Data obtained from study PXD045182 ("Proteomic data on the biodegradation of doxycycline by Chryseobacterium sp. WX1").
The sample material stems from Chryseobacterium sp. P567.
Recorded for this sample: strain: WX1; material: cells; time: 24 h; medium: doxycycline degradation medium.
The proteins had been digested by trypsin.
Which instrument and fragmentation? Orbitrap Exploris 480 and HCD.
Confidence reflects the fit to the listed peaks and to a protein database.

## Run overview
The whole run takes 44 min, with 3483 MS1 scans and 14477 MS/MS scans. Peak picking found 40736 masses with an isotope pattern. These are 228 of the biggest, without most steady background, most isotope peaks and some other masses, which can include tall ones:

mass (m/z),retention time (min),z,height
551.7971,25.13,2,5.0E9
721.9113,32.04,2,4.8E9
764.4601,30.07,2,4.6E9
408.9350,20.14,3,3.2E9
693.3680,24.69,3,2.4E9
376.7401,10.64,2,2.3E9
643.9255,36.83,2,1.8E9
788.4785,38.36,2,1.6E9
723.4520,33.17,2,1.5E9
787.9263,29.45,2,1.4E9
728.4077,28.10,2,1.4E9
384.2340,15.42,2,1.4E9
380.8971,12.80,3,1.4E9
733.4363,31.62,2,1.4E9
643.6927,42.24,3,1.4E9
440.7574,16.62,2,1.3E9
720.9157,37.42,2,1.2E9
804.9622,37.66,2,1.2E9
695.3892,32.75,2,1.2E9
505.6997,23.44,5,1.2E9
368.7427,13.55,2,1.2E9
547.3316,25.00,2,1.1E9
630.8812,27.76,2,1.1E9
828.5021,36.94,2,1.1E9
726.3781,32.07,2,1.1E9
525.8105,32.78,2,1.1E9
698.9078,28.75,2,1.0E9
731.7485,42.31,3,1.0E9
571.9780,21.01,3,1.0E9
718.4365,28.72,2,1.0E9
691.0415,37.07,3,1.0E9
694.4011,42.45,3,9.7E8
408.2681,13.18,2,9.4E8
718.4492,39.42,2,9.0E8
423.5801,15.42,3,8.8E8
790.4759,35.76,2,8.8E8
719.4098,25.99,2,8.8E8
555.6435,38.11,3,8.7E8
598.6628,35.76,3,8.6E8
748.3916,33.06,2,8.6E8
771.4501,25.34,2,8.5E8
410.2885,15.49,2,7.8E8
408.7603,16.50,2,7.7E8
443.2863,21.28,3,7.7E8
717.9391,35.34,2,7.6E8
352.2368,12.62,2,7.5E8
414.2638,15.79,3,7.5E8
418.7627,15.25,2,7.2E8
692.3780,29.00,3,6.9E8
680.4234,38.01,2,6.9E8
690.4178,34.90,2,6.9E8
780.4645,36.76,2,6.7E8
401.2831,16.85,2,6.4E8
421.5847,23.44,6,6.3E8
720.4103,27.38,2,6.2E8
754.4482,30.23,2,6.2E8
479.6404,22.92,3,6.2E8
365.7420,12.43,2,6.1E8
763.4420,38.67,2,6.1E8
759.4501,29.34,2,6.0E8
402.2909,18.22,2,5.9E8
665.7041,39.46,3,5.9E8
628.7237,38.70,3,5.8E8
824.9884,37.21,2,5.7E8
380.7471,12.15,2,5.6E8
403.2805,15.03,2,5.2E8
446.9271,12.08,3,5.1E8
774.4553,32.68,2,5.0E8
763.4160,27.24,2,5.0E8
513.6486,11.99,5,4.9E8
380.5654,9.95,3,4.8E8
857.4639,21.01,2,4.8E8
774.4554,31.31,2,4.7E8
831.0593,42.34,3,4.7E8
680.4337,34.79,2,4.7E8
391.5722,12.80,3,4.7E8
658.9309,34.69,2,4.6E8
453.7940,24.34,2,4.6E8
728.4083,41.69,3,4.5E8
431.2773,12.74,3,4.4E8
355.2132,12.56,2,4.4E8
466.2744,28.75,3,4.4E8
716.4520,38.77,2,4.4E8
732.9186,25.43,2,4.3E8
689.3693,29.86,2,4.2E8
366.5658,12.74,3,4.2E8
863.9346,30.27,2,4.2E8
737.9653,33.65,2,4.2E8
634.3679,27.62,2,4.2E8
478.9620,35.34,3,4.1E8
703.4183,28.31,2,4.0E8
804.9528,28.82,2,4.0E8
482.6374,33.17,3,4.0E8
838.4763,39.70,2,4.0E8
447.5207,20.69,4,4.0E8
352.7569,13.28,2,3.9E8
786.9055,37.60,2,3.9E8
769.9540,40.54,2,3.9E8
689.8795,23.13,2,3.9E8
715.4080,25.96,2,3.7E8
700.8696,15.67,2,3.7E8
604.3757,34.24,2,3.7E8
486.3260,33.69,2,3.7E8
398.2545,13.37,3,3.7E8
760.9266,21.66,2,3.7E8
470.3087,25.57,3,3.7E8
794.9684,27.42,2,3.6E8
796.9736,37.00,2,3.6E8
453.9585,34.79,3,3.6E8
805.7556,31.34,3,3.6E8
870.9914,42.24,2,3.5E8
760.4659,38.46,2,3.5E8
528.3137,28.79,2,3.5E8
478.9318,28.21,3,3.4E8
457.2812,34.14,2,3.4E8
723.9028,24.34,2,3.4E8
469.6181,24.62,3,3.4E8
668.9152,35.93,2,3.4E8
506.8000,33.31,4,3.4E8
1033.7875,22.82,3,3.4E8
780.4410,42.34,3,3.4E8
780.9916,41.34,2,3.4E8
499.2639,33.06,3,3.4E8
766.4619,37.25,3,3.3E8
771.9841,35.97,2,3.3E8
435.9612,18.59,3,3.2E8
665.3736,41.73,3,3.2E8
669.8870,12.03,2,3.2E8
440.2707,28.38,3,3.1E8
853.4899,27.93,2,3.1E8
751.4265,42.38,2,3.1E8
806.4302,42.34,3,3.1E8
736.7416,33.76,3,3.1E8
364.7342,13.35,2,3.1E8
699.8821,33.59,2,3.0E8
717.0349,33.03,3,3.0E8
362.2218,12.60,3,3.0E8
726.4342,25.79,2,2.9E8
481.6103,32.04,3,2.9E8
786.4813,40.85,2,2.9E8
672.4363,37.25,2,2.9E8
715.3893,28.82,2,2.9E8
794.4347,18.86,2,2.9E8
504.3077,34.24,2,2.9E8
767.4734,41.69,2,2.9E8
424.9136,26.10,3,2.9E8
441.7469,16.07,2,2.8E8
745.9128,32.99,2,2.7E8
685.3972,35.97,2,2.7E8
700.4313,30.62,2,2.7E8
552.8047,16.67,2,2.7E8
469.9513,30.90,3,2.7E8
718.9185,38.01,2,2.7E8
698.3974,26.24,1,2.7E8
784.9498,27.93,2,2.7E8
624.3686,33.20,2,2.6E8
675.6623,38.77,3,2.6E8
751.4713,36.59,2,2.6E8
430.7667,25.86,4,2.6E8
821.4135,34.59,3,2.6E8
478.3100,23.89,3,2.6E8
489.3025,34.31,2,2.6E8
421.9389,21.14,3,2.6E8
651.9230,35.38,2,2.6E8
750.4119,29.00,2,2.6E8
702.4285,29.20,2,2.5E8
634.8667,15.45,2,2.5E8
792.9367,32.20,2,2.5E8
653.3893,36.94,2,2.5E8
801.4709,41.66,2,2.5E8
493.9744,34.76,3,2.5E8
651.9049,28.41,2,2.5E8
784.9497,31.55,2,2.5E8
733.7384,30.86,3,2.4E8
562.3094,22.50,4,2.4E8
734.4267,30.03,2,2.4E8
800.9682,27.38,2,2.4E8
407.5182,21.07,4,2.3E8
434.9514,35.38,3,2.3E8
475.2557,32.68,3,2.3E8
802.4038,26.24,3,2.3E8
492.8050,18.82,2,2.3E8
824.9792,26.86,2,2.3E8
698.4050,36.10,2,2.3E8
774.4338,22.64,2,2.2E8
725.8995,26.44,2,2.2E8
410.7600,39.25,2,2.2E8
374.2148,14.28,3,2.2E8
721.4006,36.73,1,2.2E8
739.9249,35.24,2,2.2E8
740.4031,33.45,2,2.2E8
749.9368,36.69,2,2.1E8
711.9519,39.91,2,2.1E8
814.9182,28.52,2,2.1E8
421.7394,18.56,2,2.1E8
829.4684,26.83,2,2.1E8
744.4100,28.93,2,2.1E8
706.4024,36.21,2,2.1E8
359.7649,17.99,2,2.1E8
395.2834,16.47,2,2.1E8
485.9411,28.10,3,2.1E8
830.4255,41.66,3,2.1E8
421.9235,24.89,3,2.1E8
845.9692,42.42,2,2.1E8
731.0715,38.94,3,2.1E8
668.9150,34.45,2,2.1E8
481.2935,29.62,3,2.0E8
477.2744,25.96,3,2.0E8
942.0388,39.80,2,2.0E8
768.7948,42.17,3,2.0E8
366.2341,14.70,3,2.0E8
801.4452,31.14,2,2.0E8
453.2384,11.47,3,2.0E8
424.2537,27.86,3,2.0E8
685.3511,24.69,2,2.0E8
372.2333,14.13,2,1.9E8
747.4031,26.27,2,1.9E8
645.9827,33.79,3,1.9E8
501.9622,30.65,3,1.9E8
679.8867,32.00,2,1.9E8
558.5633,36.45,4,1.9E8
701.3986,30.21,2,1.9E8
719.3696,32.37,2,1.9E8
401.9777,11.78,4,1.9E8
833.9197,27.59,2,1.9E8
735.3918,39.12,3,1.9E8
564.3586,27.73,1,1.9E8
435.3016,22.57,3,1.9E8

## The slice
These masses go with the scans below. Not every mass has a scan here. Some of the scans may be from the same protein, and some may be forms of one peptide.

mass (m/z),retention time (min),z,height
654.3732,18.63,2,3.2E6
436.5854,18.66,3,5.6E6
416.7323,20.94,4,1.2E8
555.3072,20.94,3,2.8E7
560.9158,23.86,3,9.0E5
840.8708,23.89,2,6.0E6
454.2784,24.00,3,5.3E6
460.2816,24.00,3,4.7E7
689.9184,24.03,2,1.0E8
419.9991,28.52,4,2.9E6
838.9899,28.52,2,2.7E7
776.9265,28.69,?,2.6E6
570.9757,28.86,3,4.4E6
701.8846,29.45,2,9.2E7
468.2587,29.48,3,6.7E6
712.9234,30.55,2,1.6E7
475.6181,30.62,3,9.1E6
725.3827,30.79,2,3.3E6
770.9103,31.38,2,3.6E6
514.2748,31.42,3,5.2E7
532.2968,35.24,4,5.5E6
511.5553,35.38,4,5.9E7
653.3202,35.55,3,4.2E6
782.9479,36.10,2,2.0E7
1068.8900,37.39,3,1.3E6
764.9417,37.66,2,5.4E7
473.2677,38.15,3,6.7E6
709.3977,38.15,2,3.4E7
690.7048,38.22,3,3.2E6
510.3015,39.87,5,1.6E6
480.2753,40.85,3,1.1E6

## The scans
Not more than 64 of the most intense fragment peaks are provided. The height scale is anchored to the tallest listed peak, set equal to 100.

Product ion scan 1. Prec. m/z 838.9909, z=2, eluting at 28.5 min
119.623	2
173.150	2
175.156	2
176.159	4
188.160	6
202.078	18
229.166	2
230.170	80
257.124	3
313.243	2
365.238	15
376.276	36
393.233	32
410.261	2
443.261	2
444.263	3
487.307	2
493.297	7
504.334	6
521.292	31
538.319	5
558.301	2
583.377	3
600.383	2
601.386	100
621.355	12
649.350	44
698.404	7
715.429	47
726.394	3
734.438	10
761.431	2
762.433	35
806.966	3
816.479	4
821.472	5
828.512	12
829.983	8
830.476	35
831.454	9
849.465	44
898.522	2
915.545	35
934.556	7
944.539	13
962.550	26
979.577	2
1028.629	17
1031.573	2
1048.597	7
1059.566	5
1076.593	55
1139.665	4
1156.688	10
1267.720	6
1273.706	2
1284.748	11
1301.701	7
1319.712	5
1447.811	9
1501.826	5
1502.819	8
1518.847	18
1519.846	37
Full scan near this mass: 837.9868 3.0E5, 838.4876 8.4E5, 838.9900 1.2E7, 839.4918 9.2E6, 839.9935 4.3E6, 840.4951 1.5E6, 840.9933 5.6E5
Rank 1: [TMT6plex]-YQQLSINPQK[TMT6plex]
Est. probability: 99%
Protein: PSP1 C-terminal domain-containing protein (EU348_18185, A0A411DRK4, Chryseobacterium indologenes)
Annotated peaks:
* 376.276 = y1
* 504.334 = y2
* 601.386 = y3
* 715.429 = y4
* 828.512 = y5
* 915.545 = y6
* 1028.629 = y7
* 1156.688 = y8
* 1284.748 = y9
* 393.233 = b1
* 521.292 = b2
* 649.350 = b3
* 762.433 = b4
* 849.465 = b5
* 962.550 = b6
* 1076.593 = b7
* 1301.701 = b9
* 487.307 = y2-NH3
* 583.377 = y3-H2O
* 698.404 = y4-NH3
* 898.522 = y6-NH3
* 1139.665 = y8-NH3
* 1267.720 = y9-NH3
* 831.454 = b5-H2O
* 944.539 = b6-H2O
* 1059.566 = b7-NH3
* 365.238 = a1
* 493.297 = a2
* 621.355 = a3
* 734.438 = a4
* 821.472 = a5
* 934.556 = a6
* 1048.597 = a7
* 1273.706 = a9
* 829.983 = prec-H2O^2+
* 830.476 = prec-NH3^2+
* 257.124 = internal-QQ
* 230.170 = cleaved tag

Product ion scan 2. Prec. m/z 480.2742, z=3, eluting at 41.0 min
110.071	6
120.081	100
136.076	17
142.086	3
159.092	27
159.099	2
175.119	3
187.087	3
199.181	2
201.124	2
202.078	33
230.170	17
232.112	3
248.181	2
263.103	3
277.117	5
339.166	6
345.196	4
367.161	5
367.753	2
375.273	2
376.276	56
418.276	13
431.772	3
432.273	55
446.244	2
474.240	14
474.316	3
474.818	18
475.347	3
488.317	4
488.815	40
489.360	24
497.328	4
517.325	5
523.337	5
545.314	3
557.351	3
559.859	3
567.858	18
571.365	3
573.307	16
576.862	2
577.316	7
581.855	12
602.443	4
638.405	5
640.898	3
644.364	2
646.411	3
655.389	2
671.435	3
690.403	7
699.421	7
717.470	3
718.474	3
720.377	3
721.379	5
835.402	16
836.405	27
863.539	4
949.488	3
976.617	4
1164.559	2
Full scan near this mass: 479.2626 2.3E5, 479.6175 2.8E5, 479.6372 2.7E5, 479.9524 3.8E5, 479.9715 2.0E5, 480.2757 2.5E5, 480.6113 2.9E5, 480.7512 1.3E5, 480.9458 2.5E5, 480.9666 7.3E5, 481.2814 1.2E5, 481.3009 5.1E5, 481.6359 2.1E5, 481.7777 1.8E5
Rank 1: unidentified

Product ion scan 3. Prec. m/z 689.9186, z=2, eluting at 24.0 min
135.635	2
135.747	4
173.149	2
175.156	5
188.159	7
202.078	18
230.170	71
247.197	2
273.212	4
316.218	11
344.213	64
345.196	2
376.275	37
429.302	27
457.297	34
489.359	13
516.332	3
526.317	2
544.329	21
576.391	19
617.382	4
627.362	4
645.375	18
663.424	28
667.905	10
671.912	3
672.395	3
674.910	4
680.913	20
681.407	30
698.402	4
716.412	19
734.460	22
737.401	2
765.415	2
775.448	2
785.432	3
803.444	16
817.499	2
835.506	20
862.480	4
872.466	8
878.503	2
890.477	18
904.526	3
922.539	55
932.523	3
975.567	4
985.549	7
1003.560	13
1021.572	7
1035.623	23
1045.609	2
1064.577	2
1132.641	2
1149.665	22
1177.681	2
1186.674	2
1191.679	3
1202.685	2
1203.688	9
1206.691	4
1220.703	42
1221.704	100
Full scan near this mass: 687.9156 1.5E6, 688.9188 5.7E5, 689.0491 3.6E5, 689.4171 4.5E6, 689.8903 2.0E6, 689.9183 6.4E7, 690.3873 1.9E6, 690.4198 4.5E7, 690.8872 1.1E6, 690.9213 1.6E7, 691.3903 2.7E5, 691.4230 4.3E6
Rank 1: [TMT6plex]-NISTASSLK[TMT6plex]
Est. probability: 99%
Protein: Asparagine--tRNA ligase (asnS, A0A411DJV4, Chryseobacterium indologenes)
Annotated peaks:
* 376.275 = y1
* 489.359 = y2
* 576.391 = y3
* 663.424 = y4
* 734.460 = y5
* 835.506 = y6
* 922.539 = y7
* 1035.623 = y8
* 344.213 = b1
* 457.297 = b2
* 544.329 = b3
* 645.375 = b4
* 716.412 = b5
* 803.444 = b6
* 890.477 = b7
* 1003.560 = b8
* 817.499 = y6-H2O
* 904.526 = y7-H2O
* 526.317 = b3-H2O
* 627.362 = b4-H2O
* 698.402 = b5-H2O
* 785.432 = b6-H2O
* 872.466 = b7-H2O
* 985.549 = b8-H2O
* 316.218 = a1
* 429.302 = a2
* 516.332 = a3
* 617.382 = a4
* 775.448 = a6
* 862.480 = a7
* 975.567 = a8
* 680.913 = prec-H2O^2+
* 681.407 = prec-NH3^2+
* 230.170 = cleaved tag

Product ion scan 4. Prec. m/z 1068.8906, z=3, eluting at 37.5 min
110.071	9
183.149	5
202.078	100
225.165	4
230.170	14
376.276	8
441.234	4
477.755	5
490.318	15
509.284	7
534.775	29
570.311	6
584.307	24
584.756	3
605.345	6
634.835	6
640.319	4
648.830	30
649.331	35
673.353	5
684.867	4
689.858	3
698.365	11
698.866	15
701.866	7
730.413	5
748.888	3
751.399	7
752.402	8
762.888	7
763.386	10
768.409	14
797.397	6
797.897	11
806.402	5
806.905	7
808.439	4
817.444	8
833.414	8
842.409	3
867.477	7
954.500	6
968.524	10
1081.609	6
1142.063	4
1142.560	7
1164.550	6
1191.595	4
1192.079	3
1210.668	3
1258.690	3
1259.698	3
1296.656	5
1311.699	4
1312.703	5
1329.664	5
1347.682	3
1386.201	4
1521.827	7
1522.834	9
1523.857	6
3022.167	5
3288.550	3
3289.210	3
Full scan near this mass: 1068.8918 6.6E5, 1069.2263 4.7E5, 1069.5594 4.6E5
Rank 1: [TMT6plex]-AWGVSSHNVEVESAPITELTVYDNK[TMT6plex] at M+1
Est. probability: 99%
Protein: Probable potassium transport system protein Kup (kup, A0A411DJY2, Chryseobacterium indologenes)
Annotated peaks:
* 376.276 = y1
* 490.318 = y2
* 605.345 = y3
* 768.409 = y4
* 867.477 = y5
* 968.524 = y6
* 1081.609 = y7
* 1311.699 = y9
* 1521.827 = y11
* 730.413 = b5
* 817.444 = b6
* 954.500 = b7
* 477.755 = b7^2+
* 534.775 = b8^2+
* 584.307 = b9^2+
* 1296.656 = b10
* 648.830 = b10^2+
* 698.365 = b11^2+
* 762.888 = b12^2+
* 806.402 = b13^2+
* 640.319 = b10-NH3^2+
* 689.858 = b11-NH3^2+
* 797.397 = b13-H2O^2+
* 833.414 = b14-NH3^2+
* 441.234 = internal-PITE
* 110.071 = immonium H
* 230.170 = cleaved tag
* 649.331 = b10^2+ iso1
* 698.866 = b11^2+ iso1
* 763.386 = b12^2+ iso1
* 797.897 = b13-H2O^2+ iso1
* 806.905 = b13^2+ iso1
* 1312.703 = y9 iso1
* 1522.834 = y11 iso1

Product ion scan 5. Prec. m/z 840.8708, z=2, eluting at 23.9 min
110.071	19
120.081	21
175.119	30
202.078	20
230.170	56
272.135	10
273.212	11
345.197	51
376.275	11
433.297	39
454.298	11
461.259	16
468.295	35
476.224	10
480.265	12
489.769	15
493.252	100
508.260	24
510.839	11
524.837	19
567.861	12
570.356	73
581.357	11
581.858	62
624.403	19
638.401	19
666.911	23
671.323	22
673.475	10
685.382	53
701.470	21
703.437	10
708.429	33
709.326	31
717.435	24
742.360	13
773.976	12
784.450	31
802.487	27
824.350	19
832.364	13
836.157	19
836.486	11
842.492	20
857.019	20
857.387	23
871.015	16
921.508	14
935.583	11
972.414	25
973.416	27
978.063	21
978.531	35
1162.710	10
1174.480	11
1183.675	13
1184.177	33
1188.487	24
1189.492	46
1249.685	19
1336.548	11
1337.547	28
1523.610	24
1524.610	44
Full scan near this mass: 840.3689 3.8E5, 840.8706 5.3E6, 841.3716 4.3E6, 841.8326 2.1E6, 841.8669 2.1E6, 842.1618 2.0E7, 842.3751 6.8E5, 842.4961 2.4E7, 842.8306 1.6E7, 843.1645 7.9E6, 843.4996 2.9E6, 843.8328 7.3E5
Rank 1: [TMT6plex]-DYYADDTDFGNR
Est. probability: 99%
Protein: DUF7832 domain-containing protein (EU348_16595, A0A411DQS6, Chryseobacterium indologenes)
Annotated peaks:
* 175.119 = y1
* 493.252 = y4
* 709.326 = y6
* 824.350 = y7
* 1336.548 = y11
* 345.197 = b1
* 508.260 = b2
* 671.323 = b3
* 742.360 = b4
* 857.387 = b5
* 972.414 = b6
* 1188.487 = b8
* 272.135 = y2-NH3
* 476.224 = y4-NH3
* 480.265 = a2
* 832.364 = prec-NH3^2+
* 120.081 = immonium F
* 230.170 = cleaved tag
* 973.416 = b6 iso1

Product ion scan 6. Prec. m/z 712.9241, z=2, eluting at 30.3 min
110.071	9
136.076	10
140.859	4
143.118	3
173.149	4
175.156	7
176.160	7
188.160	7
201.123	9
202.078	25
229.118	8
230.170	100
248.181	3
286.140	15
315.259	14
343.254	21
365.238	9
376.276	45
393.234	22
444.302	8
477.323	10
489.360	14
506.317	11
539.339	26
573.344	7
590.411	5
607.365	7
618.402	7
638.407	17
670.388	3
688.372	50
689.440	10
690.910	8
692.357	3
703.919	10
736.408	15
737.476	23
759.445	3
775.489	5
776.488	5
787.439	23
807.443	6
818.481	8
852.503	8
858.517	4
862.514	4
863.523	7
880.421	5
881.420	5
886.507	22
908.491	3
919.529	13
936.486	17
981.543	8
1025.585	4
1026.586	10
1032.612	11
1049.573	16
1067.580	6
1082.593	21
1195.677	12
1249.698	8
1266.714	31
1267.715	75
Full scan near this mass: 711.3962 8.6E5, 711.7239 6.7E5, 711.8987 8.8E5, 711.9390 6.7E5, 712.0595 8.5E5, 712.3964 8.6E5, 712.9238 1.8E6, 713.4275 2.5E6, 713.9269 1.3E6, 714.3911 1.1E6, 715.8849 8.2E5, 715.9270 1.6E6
Rank 1: [TMT6plex]-LTEDVVYK[TMT6plex]
Est. probability: 98%
Protein: Membrane-binding protein (EU348_08685, A0A411DLM0, Chryseobacterium indologenes)
Annotated peaks:
* 376.276 = y1
* 539.339 = y2
* 638.407 = y3
* 737.476 = y4
* 852.503 = y5
* 981.543 = y6
* 1082.593 = y7
* 343.254 = b1
* 444.302 = b2
* 573.344 = b3
* 688.372 = b4
* 787.439 = b5
* 886.507 = b6
* 1049.573 = b7
* 315.259 = a1
* 759.445 = a5
* 858.517 = a6
* 703.919 = prec-H2O^2+
* 136.076 = immonium Y
* 230.170 = cleaved tag

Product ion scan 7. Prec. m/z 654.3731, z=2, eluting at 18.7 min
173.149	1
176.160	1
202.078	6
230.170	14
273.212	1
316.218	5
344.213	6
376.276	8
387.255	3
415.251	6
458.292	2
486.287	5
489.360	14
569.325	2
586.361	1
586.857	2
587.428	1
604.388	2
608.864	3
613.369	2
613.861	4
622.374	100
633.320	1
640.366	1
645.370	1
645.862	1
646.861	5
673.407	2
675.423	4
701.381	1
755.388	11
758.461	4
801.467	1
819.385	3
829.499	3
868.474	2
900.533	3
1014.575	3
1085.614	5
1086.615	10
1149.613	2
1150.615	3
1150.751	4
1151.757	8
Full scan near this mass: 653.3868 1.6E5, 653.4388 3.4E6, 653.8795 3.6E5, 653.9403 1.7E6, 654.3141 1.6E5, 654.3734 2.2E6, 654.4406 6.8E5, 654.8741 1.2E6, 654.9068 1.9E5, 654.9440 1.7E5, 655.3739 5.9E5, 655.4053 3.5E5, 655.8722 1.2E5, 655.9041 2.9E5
Rank 1: [TMT6plex]-NAAM[Oxidation]ADIK[TMT6plex]
Est. probability: 99%
Protein: ATP synthase subunit b (atpF, A0A411DIA0, Chryseobacterium indologenes)
Annotated peaks:
* 376.276 = y1
* 489.360 = y2
* 604.388 = y3
* 675.423 = y4
* 344.213 = b1
* 415.251 = b2
* 486.287 = b3
* 633.320 = b4
* 819.385 = b6
* 758.461 = y5-CH4SO
* 829.499 = y6-CH4SO
* 900.533 = y7-CH4SO
* 569.325 = b4-CH4SO
* 640.366 = b5-CH4SO
* 755.388 = b6-CH4SO
* 868.474 = b7-CH4SO
* 316.218 = a1
* 387.255 = a2
* 458.292 = a3
* 622.374 = prec-CH4SO^2+
* 645.370 = prec-H2O^2+
* 645.862 = prec-NH3^2+
* 230.170 = cleaved tag

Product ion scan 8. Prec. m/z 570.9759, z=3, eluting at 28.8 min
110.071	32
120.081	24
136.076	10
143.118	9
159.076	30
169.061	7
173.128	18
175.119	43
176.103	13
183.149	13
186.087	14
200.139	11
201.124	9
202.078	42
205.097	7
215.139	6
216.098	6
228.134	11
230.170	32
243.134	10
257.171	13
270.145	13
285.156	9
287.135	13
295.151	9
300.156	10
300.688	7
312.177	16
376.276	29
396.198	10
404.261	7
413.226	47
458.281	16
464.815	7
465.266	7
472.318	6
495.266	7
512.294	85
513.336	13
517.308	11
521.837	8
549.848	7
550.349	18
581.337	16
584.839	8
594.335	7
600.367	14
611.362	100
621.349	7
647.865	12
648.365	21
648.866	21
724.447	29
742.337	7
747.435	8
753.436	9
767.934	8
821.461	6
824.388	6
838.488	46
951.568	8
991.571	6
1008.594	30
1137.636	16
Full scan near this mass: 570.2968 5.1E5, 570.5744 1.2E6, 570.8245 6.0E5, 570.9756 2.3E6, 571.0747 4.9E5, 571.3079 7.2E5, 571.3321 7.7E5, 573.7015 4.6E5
Rank 1: TGQSSLEGLNIVVTHR
Est. probability: 99%
Protein: 3',5'-cyclic-nucleotide phosphodiesterase (EU348_07400, A0A411DKX1, Chryseobacterium indologenes)
Annotated peaks:
* 175.119 = y1
* 312.177 = y2
* 413.226 = y3
* 512.294 = y4
* 611.362 = y5
* 724.447 = y6
* 838.488 = y7
* 951.568 = y8
* 1008.594 = y9
* 1137.636 = y10
* 159.076 = b2
* 287.135 = b3
* 295.151 = y2-NH3
* 396.198 = y3-NH3
* 495.266 = y4-NH3
* 594.335 = y5-NH3
* 821.461 = y7-NH3
* 991.571 = y9-NH3
* 742.337 = b8-H2O
* 173.128 = internal-SL-CO
* 186.087 = internal-GQ
* 200.139 = internal-LN-CO
* 201.124 = internal-SL
* 215.139 = internal-LE-CO
* 216.098 = internal-QS
* 228.134 = internal-LN
* 243.134 = internal-LE
* 285.156 = internal-GLN
* 300.156 = internal-LEG
* 110.071 = immonium H

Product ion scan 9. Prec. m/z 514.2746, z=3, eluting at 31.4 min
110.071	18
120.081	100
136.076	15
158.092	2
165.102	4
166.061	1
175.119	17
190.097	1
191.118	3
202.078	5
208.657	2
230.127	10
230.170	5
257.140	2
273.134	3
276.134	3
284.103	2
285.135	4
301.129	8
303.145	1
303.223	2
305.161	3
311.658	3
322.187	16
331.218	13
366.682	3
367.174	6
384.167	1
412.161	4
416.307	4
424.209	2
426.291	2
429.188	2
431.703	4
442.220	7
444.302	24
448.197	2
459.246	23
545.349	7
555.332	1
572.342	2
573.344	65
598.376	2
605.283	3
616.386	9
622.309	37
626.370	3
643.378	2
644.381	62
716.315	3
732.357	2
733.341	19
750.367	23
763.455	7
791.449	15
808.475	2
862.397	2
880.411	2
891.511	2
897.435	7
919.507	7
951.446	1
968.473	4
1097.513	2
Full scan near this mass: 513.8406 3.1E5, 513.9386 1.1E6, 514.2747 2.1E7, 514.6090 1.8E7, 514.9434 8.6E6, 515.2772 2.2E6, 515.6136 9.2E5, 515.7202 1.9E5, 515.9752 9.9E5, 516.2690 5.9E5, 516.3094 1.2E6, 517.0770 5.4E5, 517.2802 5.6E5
Rank 1: [TMT6plex]-TIEAFQYHFR
Est. probability: 99%
Protein: N-acetylmuramoyl-L-alanine amidase (AOB46_20050, A0A0N0ZW36, Chryseobacterium indologenes)
Annotated peaks:
* 175.119 = y1
* 322.187 = y2
* 459.246 = y3
* 230.127 = y3^2+
* 622.309 = y4
* 311.658 = y4^2+
* 750.367 = y5
* 897.435 = y6
* 968.473 = y7
* 1097.513 = y8
* 331.218 = b1
* 444.302 = b2
* 573.344 = b3
* 644.381 = b4
* 791.449 = b5
* 919.507 = b6
* 158.092 = y1-NH3
* 305.161 = y2-NH3
* 442.220 = y3-NH3
* 605.283 = y4-NH3
* 303.145 = y4-NH3^2+
* 733.341 = y5-NH3
* 367.174 = y5-NH3^2+
* 880.411 = y6-NH3
* 951.446 = y7-NH3
* 426.291 = b2-H2O
* 555.332 = b3-H2O
* 626.370 = b4-H2O
* 303.223 = a1
* 416.307 = a2
* 545.349 = a3
* 616.386 = a4
* 763.455 = a5
* 891.511 = a6
* 257.140 = internal-HF-CO
* 273.134 = internal-YH-CO
* 276.134 = internal-FQ
* 285.135 = internal-HF
* 301.129 = internal-YH
* 429.188 = internal-QYH
* 448.197 = internal-YHF
* 110.071 = immonium H
* 120.081 = immonium F
* 136.076 = immonium Y
* 230.170 = cleaved tag

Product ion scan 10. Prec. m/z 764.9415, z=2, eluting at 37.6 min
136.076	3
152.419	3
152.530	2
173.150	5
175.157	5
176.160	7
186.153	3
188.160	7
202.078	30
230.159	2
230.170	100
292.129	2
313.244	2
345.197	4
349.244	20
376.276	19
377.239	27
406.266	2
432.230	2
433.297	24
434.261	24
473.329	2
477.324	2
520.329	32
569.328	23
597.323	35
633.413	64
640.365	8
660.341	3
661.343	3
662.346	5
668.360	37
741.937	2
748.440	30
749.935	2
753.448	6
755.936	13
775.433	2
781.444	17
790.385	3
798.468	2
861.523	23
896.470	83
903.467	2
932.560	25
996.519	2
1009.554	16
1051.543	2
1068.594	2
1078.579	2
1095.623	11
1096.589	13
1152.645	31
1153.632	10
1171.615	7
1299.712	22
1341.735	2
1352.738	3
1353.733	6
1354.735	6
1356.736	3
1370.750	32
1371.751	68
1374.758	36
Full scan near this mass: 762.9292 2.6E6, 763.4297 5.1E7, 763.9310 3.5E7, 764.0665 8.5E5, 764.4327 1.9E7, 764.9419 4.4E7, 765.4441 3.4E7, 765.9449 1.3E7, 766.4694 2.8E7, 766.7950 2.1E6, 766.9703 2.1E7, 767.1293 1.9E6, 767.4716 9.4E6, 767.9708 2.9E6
Rank 1: [TMT6plex]-FGYALDLSGK[TMT6plex]
Est. probability: 99%
Protein: a variant or close relative of N-acetylmuramoyl-L-alanine amidase (AOB46_20050, A0A0N0ZW36, Chryseobacterium indologenes)
Annotated peaks:
* 376.276 = y1
* 433.297 = y2
* 520.329 = y3
* 633.413 = y4
* 748.440 = y5
* 861.523 = y6
* 932.560 = y7
* 1095.623 = y8
* 1152.645 = y9
* 377.239 = b1
* 434.261 = b2
* 597.323 = b3
* 668.360 = b4
* 781.444 = b5
* 896.470 = b6
* 1009.554 = b7
* 1096.589 = b8
* 1078.579 = b8-H2O
* 349.244 = a1
* 406.266 = a2
* 569.328 = a3
* 640.365 = a4
* 753.448 = a5
* 1068.594 = a8
* 755.936 = prec-H2O^2+
* 292.129 = internal-GYA
* 136.076 = immonium Y
* 230.170 = cleaved tag

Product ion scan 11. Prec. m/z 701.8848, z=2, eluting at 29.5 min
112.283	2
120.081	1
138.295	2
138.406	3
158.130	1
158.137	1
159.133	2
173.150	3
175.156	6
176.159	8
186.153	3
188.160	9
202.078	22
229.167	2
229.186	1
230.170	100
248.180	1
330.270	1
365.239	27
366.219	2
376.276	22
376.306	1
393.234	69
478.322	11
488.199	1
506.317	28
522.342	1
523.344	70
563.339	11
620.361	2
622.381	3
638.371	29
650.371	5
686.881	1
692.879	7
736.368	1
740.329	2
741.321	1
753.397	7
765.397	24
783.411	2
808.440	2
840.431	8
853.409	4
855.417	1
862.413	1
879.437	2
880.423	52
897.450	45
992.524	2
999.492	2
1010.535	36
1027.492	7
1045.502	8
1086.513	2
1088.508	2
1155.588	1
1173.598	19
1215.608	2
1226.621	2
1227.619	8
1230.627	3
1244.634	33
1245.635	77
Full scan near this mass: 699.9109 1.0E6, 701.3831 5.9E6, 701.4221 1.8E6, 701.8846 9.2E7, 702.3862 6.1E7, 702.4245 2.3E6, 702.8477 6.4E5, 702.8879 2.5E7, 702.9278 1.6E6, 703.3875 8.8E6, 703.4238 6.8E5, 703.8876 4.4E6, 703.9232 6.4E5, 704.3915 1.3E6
Rank 1: [TMT6plex]-YIGSDDFK[TMT6plex]
Est. probability: 99%
Protein: Probable potassium transport system protein Kup (kup, A0A411DJY2, Chryseobacterium indologenes)
Annotated peaks:
* 376.276 = y1
* 523.344 = y2
* 638.371 = y3
* 753.397 = y4
* 840.431 = y5
* 897.450 = y6
* 1010.535 = y7
* 393.234 = b1
* 506.317 = b2
* 563.339 = b3
* 650.371 = b4
* 765.397 = b5
* 880.423 = b6
* 1027.492 = b7
* 620.361 = y3-H2O
* 736.368 = y4-NH3
* 879.437 = y6-H2O
* 992.524 = y7-H2O
* 862.413 = b6-H2O
* 365.239 = a1
* 478.322 = a2
* 999.492 = a7
* 692.879 = prec-H2O^2+
* 120.081 = immonium F
* 230.170 = cleaved tag

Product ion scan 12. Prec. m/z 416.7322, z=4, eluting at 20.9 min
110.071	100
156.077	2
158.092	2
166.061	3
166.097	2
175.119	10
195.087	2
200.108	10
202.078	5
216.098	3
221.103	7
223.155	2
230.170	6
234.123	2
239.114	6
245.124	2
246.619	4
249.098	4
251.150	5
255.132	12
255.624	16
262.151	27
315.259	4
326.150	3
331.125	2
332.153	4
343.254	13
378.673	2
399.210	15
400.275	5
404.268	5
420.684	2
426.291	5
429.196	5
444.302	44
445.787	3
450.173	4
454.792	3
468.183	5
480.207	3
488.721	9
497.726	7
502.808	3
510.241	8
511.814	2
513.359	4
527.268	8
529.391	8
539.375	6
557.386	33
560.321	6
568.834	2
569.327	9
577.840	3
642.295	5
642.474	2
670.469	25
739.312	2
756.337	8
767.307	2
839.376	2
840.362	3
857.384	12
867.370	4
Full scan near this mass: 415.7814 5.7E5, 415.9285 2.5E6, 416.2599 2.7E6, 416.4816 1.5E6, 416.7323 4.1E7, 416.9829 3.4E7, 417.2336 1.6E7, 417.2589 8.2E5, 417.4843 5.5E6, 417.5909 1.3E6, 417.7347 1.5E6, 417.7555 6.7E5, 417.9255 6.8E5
Rank 1: [TMT6plex]-LTILHTNDQHSR
Est. probability: 99%
Protein: Bifunctional metallophosphatase/5'-nucleotidase (EG352_19580, A0AAD0Z2K4, Chryseobacterium indologenes)
Annotated peaks:
* 175.119 = y1
* 262.151 = y2
* 399.210 = y3
* 200.108 = y3^2+
* 527.268 = y4
* 642.295 = y5
* 756.337 = y6
* 378.673 = y6^2+
* 857.384 = y7
* 429.196 = y7^2+
* 497.726 = y8^2+
* 332.153 = y8^3+
* 343.254 = b1
* 444.302 = b2
* 557.386 = b3
* 670.469 = b4
* 404.268 = b5^2+
* 454.792 = b6^2+
* 511.814 = b7^2+
* 569.327 = b8^2+
* 158.092 = y1-NH3
* 245.124 = y2-NH3
* 510.241 = y4-NH3
* 255.132 = y4-H2O^2+
* 255.624 = y4-NH3^2+
* 739.312 = y6-NH3
* 839.376 = y7-H2O
* 840.362 = y7-NH3
* 420.684 = y7-NH3^2+
* 488.721 = y8-H2O^2+
* 426.291 = b2-H2O
* 539.375 = b3-H2O
* 445.787 = b6-H2O^2+
* 502.808 = b7-H2O^2+
* 560.321 = b8-H2O^2+
* 315.259 = a1
* 529.391 = a3
* 642.474 = a4
* 216.098 = internal-TN
* 221.103 = internal-HT-H2O
* 223.155 = internal-LH-CO
* 239.114 = internal-HT
* 251.150 = internal-LH
* 331.125 = internal-TND
* 468.183 = internal-HTND
* 110.071 = immonium H
* 230.170 = cleaved tag

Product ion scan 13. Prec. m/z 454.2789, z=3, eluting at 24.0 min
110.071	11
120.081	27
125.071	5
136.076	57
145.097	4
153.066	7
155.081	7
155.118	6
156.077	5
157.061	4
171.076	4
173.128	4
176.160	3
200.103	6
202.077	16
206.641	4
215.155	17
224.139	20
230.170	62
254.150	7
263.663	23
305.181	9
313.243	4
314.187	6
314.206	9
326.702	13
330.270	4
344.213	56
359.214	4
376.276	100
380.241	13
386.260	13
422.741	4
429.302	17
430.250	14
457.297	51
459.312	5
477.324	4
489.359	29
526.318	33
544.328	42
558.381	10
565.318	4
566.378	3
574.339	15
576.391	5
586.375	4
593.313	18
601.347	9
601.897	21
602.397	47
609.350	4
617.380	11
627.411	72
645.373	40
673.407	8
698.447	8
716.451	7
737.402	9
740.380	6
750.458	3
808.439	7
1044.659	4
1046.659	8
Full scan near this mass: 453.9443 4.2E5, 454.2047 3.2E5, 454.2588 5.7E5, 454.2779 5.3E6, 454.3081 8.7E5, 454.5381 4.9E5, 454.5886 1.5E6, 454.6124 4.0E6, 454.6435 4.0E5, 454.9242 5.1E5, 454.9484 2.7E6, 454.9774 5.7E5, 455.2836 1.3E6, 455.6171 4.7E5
Relative to scan 3, this peptide measures about 18.01 Da lighter. Recurring here: that scan's b1, b2, b3, b4, y1, y2 and y3. Moved by the same mass: scan 3's y5 to 716.451.
Rank 1: [TMT6plex]-NISTAS[Dehydrated]SLK[TMT6plex]
Est. probability: 55%
Lower-ranked matches: [TMT6plex]-NIST[Dehydrated]ASSLK[TMT6plex] (25%); [TMT6plex]-NISTASS[Dehydrated]LK[TMT6plex] (5%)
Positional isomers that this scan does not fully resolve.
Protein: Asparagine--tRNA ligase (asnS, A0A411DJV4, Chryseobacterium indologenes)
Annotated peaks for the first candidate:
* 376.276 = y1
* 489.359 = y2
* 576.391 = y3
* 716.451 = y5
* 344.213 = b1
* 457.297 = b2
* 544.328 = b3
* 645.373 = b4
* 558.381 = y3-H2O
* 314.206 = y4-H2O^2+
* 526.318 = b3-H2O
* 429.302 = a2
* 617.380 = a4
* 157.061 = internal-S[Dehydrated]S
* 230.170 = cleaved tag

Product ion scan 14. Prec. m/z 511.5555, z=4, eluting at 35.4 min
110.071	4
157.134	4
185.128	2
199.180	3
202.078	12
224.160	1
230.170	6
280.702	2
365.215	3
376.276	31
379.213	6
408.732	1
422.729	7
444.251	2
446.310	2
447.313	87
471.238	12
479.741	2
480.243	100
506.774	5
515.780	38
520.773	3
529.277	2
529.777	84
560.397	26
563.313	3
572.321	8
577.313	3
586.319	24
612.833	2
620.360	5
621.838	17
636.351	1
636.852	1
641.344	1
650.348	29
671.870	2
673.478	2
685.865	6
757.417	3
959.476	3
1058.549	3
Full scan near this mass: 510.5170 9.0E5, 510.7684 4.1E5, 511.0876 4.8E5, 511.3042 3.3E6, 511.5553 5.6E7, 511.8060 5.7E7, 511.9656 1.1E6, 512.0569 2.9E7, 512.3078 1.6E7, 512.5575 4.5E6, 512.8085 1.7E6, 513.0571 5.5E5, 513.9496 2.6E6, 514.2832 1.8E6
Rank 1: [TMT6plex]-YLGGHSDVIAGALIAK[TMT6plex]
Est. probability: 99%
Protein: Cystathionine gamma-synthase (EG352_09805, A0AAD0YTK4, Chryseobacterium indologenes)
Annotated peaks:
* 376.276 = y1
* 447.313 = y2
* 224.160 = y2^2+
* 560.397 = y3
* 280.702 = y3^2+
* 673.478 = y4
* 620.360 = b4
* 757.417 = b5
* 379.213 = b5^2+
* 422.729 = b6^2+
* 959.476 = b7
* 480.243 = b7^2+
* 1058.549 = b8
* 529.777 = b8^2+
* 586.319 = b9^2+
* 621.838 = b10^2+
* 650.348 = b11^2+
* 685.865 = b12^2+
* 471.238 = b7-H2O^2+
* 520.773 = b8-H2O^2+
* 577.313 = b9-H2O^2+
* 612.833 = b10-H2O^2+
* 641.344 = b11-H2O^2+
* 157.134 = internal-IA-CO
* 185.128 = internal-IA
* 110.071 = immonium H
* 230.170 = cleaved tag

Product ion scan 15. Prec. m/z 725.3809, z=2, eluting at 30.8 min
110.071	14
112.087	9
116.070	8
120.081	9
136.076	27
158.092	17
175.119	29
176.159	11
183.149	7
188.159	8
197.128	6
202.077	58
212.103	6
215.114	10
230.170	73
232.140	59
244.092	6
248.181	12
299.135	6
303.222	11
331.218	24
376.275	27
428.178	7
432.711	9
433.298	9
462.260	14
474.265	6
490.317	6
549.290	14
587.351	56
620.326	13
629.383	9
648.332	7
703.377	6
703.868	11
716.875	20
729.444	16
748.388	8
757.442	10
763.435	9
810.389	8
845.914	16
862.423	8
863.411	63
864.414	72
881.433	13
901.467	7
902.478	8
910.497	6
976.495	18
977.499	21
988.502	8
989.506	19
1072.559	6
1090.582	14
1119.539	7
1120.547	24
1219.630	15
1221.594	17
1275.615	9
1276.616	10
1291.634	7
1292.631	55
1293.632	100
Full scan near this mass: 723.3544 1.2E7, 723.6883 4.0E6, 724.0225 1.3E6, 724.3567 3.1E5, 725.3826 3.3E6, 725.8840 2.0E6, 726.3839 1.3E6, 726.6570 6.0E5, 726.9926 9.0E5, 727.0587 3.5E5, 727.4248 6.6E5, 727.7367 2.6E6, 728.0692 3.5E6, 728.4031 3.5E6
Rank 1: [TMT6plex]-TMSAQDILEGR
Est. probability: 99%
Protein: Phage tail sheath family protein (CRDW_12040, A0ABM8K4F2, Chryseobacterium gambrini)
Annotated peaks:
* 175.119 = y1
* 232.140 = y2
* 474.265 = y4
* 587.351 = y5
* 901.467 = y8
* 988.502 = y9
* 1119.539 = y10
* 331.218 = b1
* 462.260 = b2
* 549.290 = b3
* 620.326 = b4
* 748.388 = b5
* 863.411 = b6
* 976.495 = b7
* 158.092 = y1-NH3
* 215.114 = y2-NH3
* 1072.559 = b8-NH3
* 303.222 = a1
* 716.875 = prec-NH3^2+
* 112.087 = immonium R-NH3
* 230.170 = cleaved tag
* 902.478 = y8 iso1
* 977.499 = b7 iso1

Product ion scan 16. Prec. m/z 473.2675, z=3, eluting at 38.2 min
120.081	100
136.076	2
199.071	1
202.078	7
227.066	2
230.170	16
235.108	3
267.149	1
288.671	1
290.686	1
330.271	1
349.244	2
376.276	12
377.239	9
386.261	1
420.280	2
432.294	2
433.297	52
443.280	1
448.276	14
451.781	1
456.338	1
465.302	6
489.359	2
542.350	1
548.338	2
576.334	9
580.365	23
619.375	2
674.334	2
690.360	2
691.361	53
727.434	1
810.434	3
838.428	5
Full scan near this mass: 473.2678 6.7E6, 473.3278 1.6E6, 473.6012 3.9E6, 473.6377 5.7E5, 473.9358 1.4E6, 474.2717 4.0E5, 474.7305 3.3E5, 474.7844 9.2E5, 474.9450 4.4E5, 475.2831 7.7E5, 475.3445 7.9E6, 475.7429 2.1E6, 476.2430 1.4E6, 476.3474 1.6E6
Rank 1: [TMT6plex]-FAQDFFGK[TMT6plex]
Est. probability: 99%
Protein: Asparagine--tRNA ligase (asnS, A0A411DJV4, Chryseobacterium indologenes)
Annotated peaks:
* 376.276 = y1
* 433.297 = y2
* 580.365 = y3
* 290.686 = y3^2+
* 727.434 = y4
* 377.239 = b1
* 448.276 = b2
* 576.334 = b3
* 691.361 = b4
* 838.428 = b5
* 674.334 = b4-NH3
* 349.244 = a1
* 420.280 = a2
* 548.338 = a3
* 810.434 = a5
* 120.081 = immonium F
* 230.170 = cleaved tag

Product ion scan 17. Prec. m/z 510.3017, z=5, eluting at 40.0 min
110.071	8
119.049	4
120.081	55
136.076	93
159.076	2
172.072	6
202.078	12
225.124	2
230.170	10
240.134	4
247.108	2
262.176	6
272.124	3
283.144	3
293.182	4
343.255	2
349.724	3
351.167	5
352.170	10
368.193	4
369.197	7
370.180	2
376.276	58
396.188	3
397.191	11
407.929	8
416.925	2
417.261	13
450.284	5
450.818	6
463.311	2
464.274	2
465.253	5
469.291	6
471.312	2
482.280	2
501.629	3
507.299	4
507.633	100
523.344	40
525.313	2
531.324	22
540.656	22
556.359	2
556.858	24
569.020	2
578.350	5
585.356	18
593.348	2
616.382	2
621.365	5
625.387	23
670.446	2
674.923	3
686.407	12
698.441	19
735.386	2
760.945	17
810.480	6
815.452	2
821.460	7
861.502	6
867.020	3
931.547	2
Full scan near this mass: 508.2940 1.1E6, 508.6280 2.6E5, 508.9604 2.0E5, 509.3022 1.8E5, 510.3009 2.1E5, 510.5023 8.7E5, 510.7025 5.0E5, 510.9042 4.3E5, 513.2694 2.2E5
Rank 1: [TMT6plex]-IISK[TMT6plex]PDHVGDVLEYFK[TMT6plex]
Est. probability: 99%
Protein: TlpA family protein disulfide reductase (EU348_20220, A0A411DSN1, Chryseobacterium indologenes)
Annotated peaks:
* 376.276 = y1
* 523.344 = y2
* 262.176 = y2^2+
* 686.407 = y3
* 815.452 = y4
* 343.255 = b1
* 450.818 = b4^2+
* 556.858 = b6^2+
* 625.387 = b7^2+
* 417.261 = b7^3+
* 674.923 = b8^2+
* 450.284 = b8^3+
* 469.291 = b9^3+
* 760.945 = b10^2+
* 507.633 = b10^3+
* 810.480 = b11^2+
* 540.656 = b11^3+
* 867.020 = b12^2+
* 578.350 = b12^3+
* 931.547 = b13^2+
* 621.365 = b13^3+
* 616.382 = b7-H2O^2+
* 272.124 = internal-VGD
* 110.071 = immonium H
* 120.081 = immonium F
* 136.076 = immonium Y
* 230.170 = cleaved tag

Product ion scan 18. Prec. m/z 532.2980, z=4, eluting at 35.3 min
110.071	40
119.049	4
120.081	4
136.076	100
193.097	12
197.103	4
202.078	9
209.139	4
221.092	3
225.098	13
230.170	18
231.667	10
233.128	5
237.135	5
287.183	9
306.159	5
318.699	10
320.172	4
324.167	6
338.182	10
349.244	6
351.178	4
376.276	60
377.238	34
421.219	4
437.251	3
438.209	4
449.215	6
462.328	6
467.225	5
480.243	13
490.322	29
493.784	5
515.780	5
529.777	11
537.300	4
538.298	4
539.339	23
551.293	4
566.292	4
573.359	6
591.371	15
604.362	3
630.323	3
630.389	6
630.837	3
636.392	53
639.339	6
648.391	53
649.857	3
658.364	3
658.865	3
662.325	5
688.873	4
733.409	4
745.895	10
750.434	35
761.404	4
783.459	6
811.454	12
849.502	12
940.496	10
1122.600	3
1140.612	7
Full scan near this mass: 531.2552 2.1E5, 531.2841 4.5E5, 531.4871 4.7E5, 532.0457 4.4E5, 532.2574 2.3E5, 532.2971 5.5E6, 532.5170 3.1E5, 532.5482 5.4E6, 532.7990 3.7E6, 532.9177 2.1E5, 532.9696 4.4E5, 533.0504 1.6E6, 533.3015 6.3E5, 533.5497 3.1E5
Rank 1: [TMT6plex]-FITGYELSHVNPYK[TMT6plex]
Est. probability: 99%
Protein: 3',5'-cyclic-nucleotide phosphodiesterase (EU348_07400, A0A411DKX1, Chryseobacterium indologenes)
Annotated peaks:
* 376.276 = y1
* 539.339 = y2
* 636.392 = y3
* 318.699 = y3^2+
* 750.434 = y4
* 849.502 = y5
* 493.784 = y6^2+
* 537.300 = y7^2+
* 658.364 = y9^2+
* 377.238 = b1
* 490.322 = b2
* 591.371 = b3
* 648.391 = b4
* 811.454 = b5
* 940.496 = b6
* 1140.612 = b8
* 639.339 = b9^2+
* 688.873 = b10^2+
* 745.895 = b11^2+
* 733.409 = y4-NH3
* 649.857 = y9-NH3^2+
* 573.359 = b3-H2O
* 1122.600 = b8-H2O
* 349.244 = a1
* 462.328 = a2
* 783.459 = a5
* 193.097 = internal-GY-CO
* 197.103 = internal-SH-CO
* 209.139 = internal-HV-CO
* 221.092 = internal-GY
* 225.098 = internal-SH
* 237.135 = internal-HV
* 320.172 = internal-LSH-H2O
* 324.167 = internal-SHV
* 338.182 = internal-LSH
* 351.178 = internal-HVN
* 437.251 = internal-LSHV
* 438.209 = internal-SHVN
* 467.225 = internal-ELSH
* 110.071 = immonium H
* 120.081 = immonium F
* 136.076 = immonium Y
* 230.170 = cleaved tag
* 658.865 = y9^2+ iso1

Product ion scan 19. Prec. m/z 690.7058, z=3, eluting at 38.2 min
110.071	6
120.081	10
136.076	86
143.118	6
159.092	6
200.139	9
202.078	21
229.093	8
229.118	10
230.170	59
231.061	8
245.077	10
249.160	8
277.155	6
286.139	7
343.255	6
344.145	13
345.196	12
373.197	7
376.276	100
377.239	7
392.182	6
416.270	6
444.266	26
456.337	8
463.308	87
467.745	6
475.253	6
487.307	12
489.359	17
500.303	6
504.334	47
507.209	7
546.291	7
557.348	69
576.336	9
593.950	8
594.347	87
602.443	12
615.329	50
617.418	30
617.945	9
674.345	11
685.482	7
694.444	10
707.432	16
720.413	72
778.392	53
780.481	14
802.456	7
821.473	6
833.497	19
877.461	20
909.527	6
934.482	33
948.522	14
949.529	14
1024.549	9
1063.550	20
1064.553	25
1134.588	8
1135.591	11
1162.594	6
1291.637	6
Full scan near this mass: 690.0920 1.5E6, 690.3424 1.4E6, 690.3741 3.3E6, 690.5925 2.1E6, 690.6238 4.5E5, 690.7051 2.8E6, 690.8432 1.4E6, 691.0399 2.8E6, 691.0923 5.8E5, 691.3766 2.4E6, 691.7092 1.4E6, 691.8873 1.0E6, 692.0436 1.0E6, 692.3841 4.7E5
Rank 1: [TMT6plex]-DVAYLDEVNDLMSK[TMT6plex]
Est. probability: 90%
Protein: a variant or close relative of TlpA family protein disulfide reductase (EU348_20220, A0A411DSN1, Chryseobacterium indologenes)
Annotated peaks:
* 376.276 = y1
* 463.308 = y2
* 594.347 = y3
* 707.432 = y4
* 778.392 = y11^2+
* 345.196 = b1
* 444.266 = b2
* 1134.588 = b8
* 576.336 = y3-H2O
* 416.270 = a2
* 487.307 = a3
* 344.145 = internal-DEV
* 392.182 = internal-YLD
* 136.076 = immonium Y
* 230.170 = cleaved tag

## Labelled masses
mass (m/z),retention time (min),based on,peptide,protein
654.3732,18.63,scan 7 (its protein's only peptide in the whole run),[TMT6plex]-NAAM[Oxidation]ADIK[TMT6plex],atpF (rests on one peptide)
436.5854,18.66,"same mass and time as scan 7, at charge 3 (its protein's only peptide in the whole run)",[TMT6plex]-NAAM[Oxidation]ADIK[TMT6plex],atpF (rests on one peptide)
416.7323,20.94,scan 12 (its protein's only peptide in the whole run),[TMT6plex]-LTILHTNDQHSR,Bifunctional metallophosphatase/5'-nucleotidase (A0AAD0Z2K4) (rests on one peptide)
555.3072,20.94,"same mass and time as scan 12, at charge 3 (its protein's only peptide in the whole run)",[TMT6plex]-LTILHTNDQHSR,Bifunctional metallophosphatase/5'-nucleotidase (A0AAD0Z2K4) (rests on one peptide)
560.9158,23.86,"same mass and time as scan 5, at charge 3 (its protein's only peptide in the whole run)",[TMT6plex]-DYYADDTDFGNR,DUF7832 domain-containing protein (A0A411DQS6) (rests on one peptide)
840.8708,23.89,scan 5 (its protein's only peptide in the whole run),[TMT6plex]-DYYADDTDFGNR,DUF7832 domain-containing protein (A0A411DQS6) (rests on one peptide)
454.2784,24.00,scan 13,[TMT6plex]-NISTAS[Dehydrated]SLK[TMT6plex] (site uncertain),asnS
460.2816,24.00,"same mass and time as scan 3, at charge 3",[TMT6plex]-NISTASSLK[TMT6plex],asnS
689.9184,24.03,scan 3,[TMT6plex]-NISTASSLK[TMT6plex],asnS
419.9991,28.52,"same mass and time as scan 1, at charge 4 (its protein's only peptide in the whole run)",[TMT6plex]-YQQLSINPQK[TMT6plex],PSP1 C-terminal domain-containing protein (A0A411DRK4) (rests on one peptide)
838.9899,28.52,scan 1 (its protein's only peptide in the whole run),[TMT6plex]-YQQLSINPQK[TMT6plex],PSP1 C-terminal domain-containing protein (A0A411DRK4) (rests on one peptide)
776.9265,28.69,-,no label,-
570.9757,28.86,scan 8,TGQSSLEGLNIVVTHR,"3',5'-cyclic-nucleotide phosphodiesterase (A0A411DKX1)"
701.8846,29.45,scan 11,[TMT6plex]-YIGSDDFK[TMT6plex],kup
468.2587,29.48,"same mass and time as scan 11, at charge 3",[TMT6plex]-YIGSDDFK[TMT6plex],kup
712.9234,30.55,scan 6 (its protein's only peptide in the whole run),[TMT6plex]-LTEDVVYK[TMT6plex],Membrane-binding protein (A0A411DLM0) (rests on one peptide)
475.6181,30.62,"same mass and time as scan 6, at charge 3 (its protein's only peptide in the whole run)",[TMT6plex]-LTEDVVYK[TMT6plex],Membrane-binding protein (A0A411DLM0) (rests on one peptide)
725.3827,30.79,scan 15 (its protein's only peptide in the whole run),[TMT6plex]-TMSAQDILEGR,Phage tail sheath family protein (A0ABM8K4F2) (rests on one peptide)
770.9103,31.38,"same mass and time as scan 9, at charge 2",[TMT6plex]-TIEAFQYHFR,N-acetylmuramoyl-L-alanine amidase (A0A0N0ZW36)
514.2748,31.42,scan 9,[TMT6plex]-TIEAFQYHFR,N-acetylmuramoyl-L-alanine amidase (A0A0N0ZW36)
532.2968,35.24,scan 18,[TMT6plex]-FITGYELSHVNPYK[TMT6plex],"3',5'-cyclic-nucleotide phosphodiesterase (A0A411DKX1)"
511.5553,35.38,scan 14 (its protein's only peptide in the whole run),[TMT6plex]-YLGGHSDVIAGALIAK[TMT6plex],Cystathionine gamma-synthase (A0AAD0YTK4) (rests on one peptide)
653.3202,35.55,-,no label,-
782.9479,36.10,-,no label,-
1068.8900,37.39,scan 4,[TMT6plex]-AWGVSSHNVEVESAPITELTVYDNK[TMT6plex] at M+1,kup
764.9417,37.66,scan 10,[TMT6plex]-FGYALDLSGK[TMT6plex],a variant or close relative of N-acetylmuramoyl-L-alanine amidase (A0A0N0ZW36)
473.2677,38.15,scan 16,[TMT6plex]-FAQDFFGK[TMT6plex],asnS
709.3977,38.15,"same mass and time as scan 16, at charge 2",[TMT6plex]-FAQDFFGK[TMT6plex],asnS
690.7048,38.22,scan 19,[TMT6plex]-DVAYLDEVNDLMSK[TMT6plex],a variant or close relative of TlpA family protein disulfide reductase (A0A411DSN1)
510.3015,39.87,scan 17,[TMT6plex]-IISK[TMT6plex]PDHVGDVLEYFK[TMT6plex],TlpA family protein disulfide reductase (A0A411DSN1)
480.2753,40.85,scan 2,no label,-

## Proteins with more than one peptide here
- Scans 3, 13 and 16: 2 peptides of Asparagine--tRNA ligase (asnS, A0A411DJV4, Chryseobacterium indologenes). These scans cover residues 63-71 and 195-202 of its 482 residues.
- Scans 4 and 11: 2 peptides of Probable potassium transport system protein Kup (kup, A0A411DJY2, Chryseobacterium indologenes). These scans cover residues 621-653 of its 664 residues.
- Scans 8 and 18: 2 peptides of 3',5'-cyclic-nucleotide phosphodiesterase (EU348_07400, A0A411DKX1, Chryseobacterium indologenes). These scans cover residues 165-178 and 262-277 of its 313 residues.
- Scans 9 and 10: 2 peptides of N-acetylmuramoyl-L-alanine amidase (AOB46_20050, A0A0N0ZW36, Chryseobacterium indologenes) or of its close relatives.
- Scans 17 and 19: 2 peptides of TlpA family protein disulfide reductase (EU348_20220, A0A411DSN1, Chryseobacterium indologenes) or of its close relatives.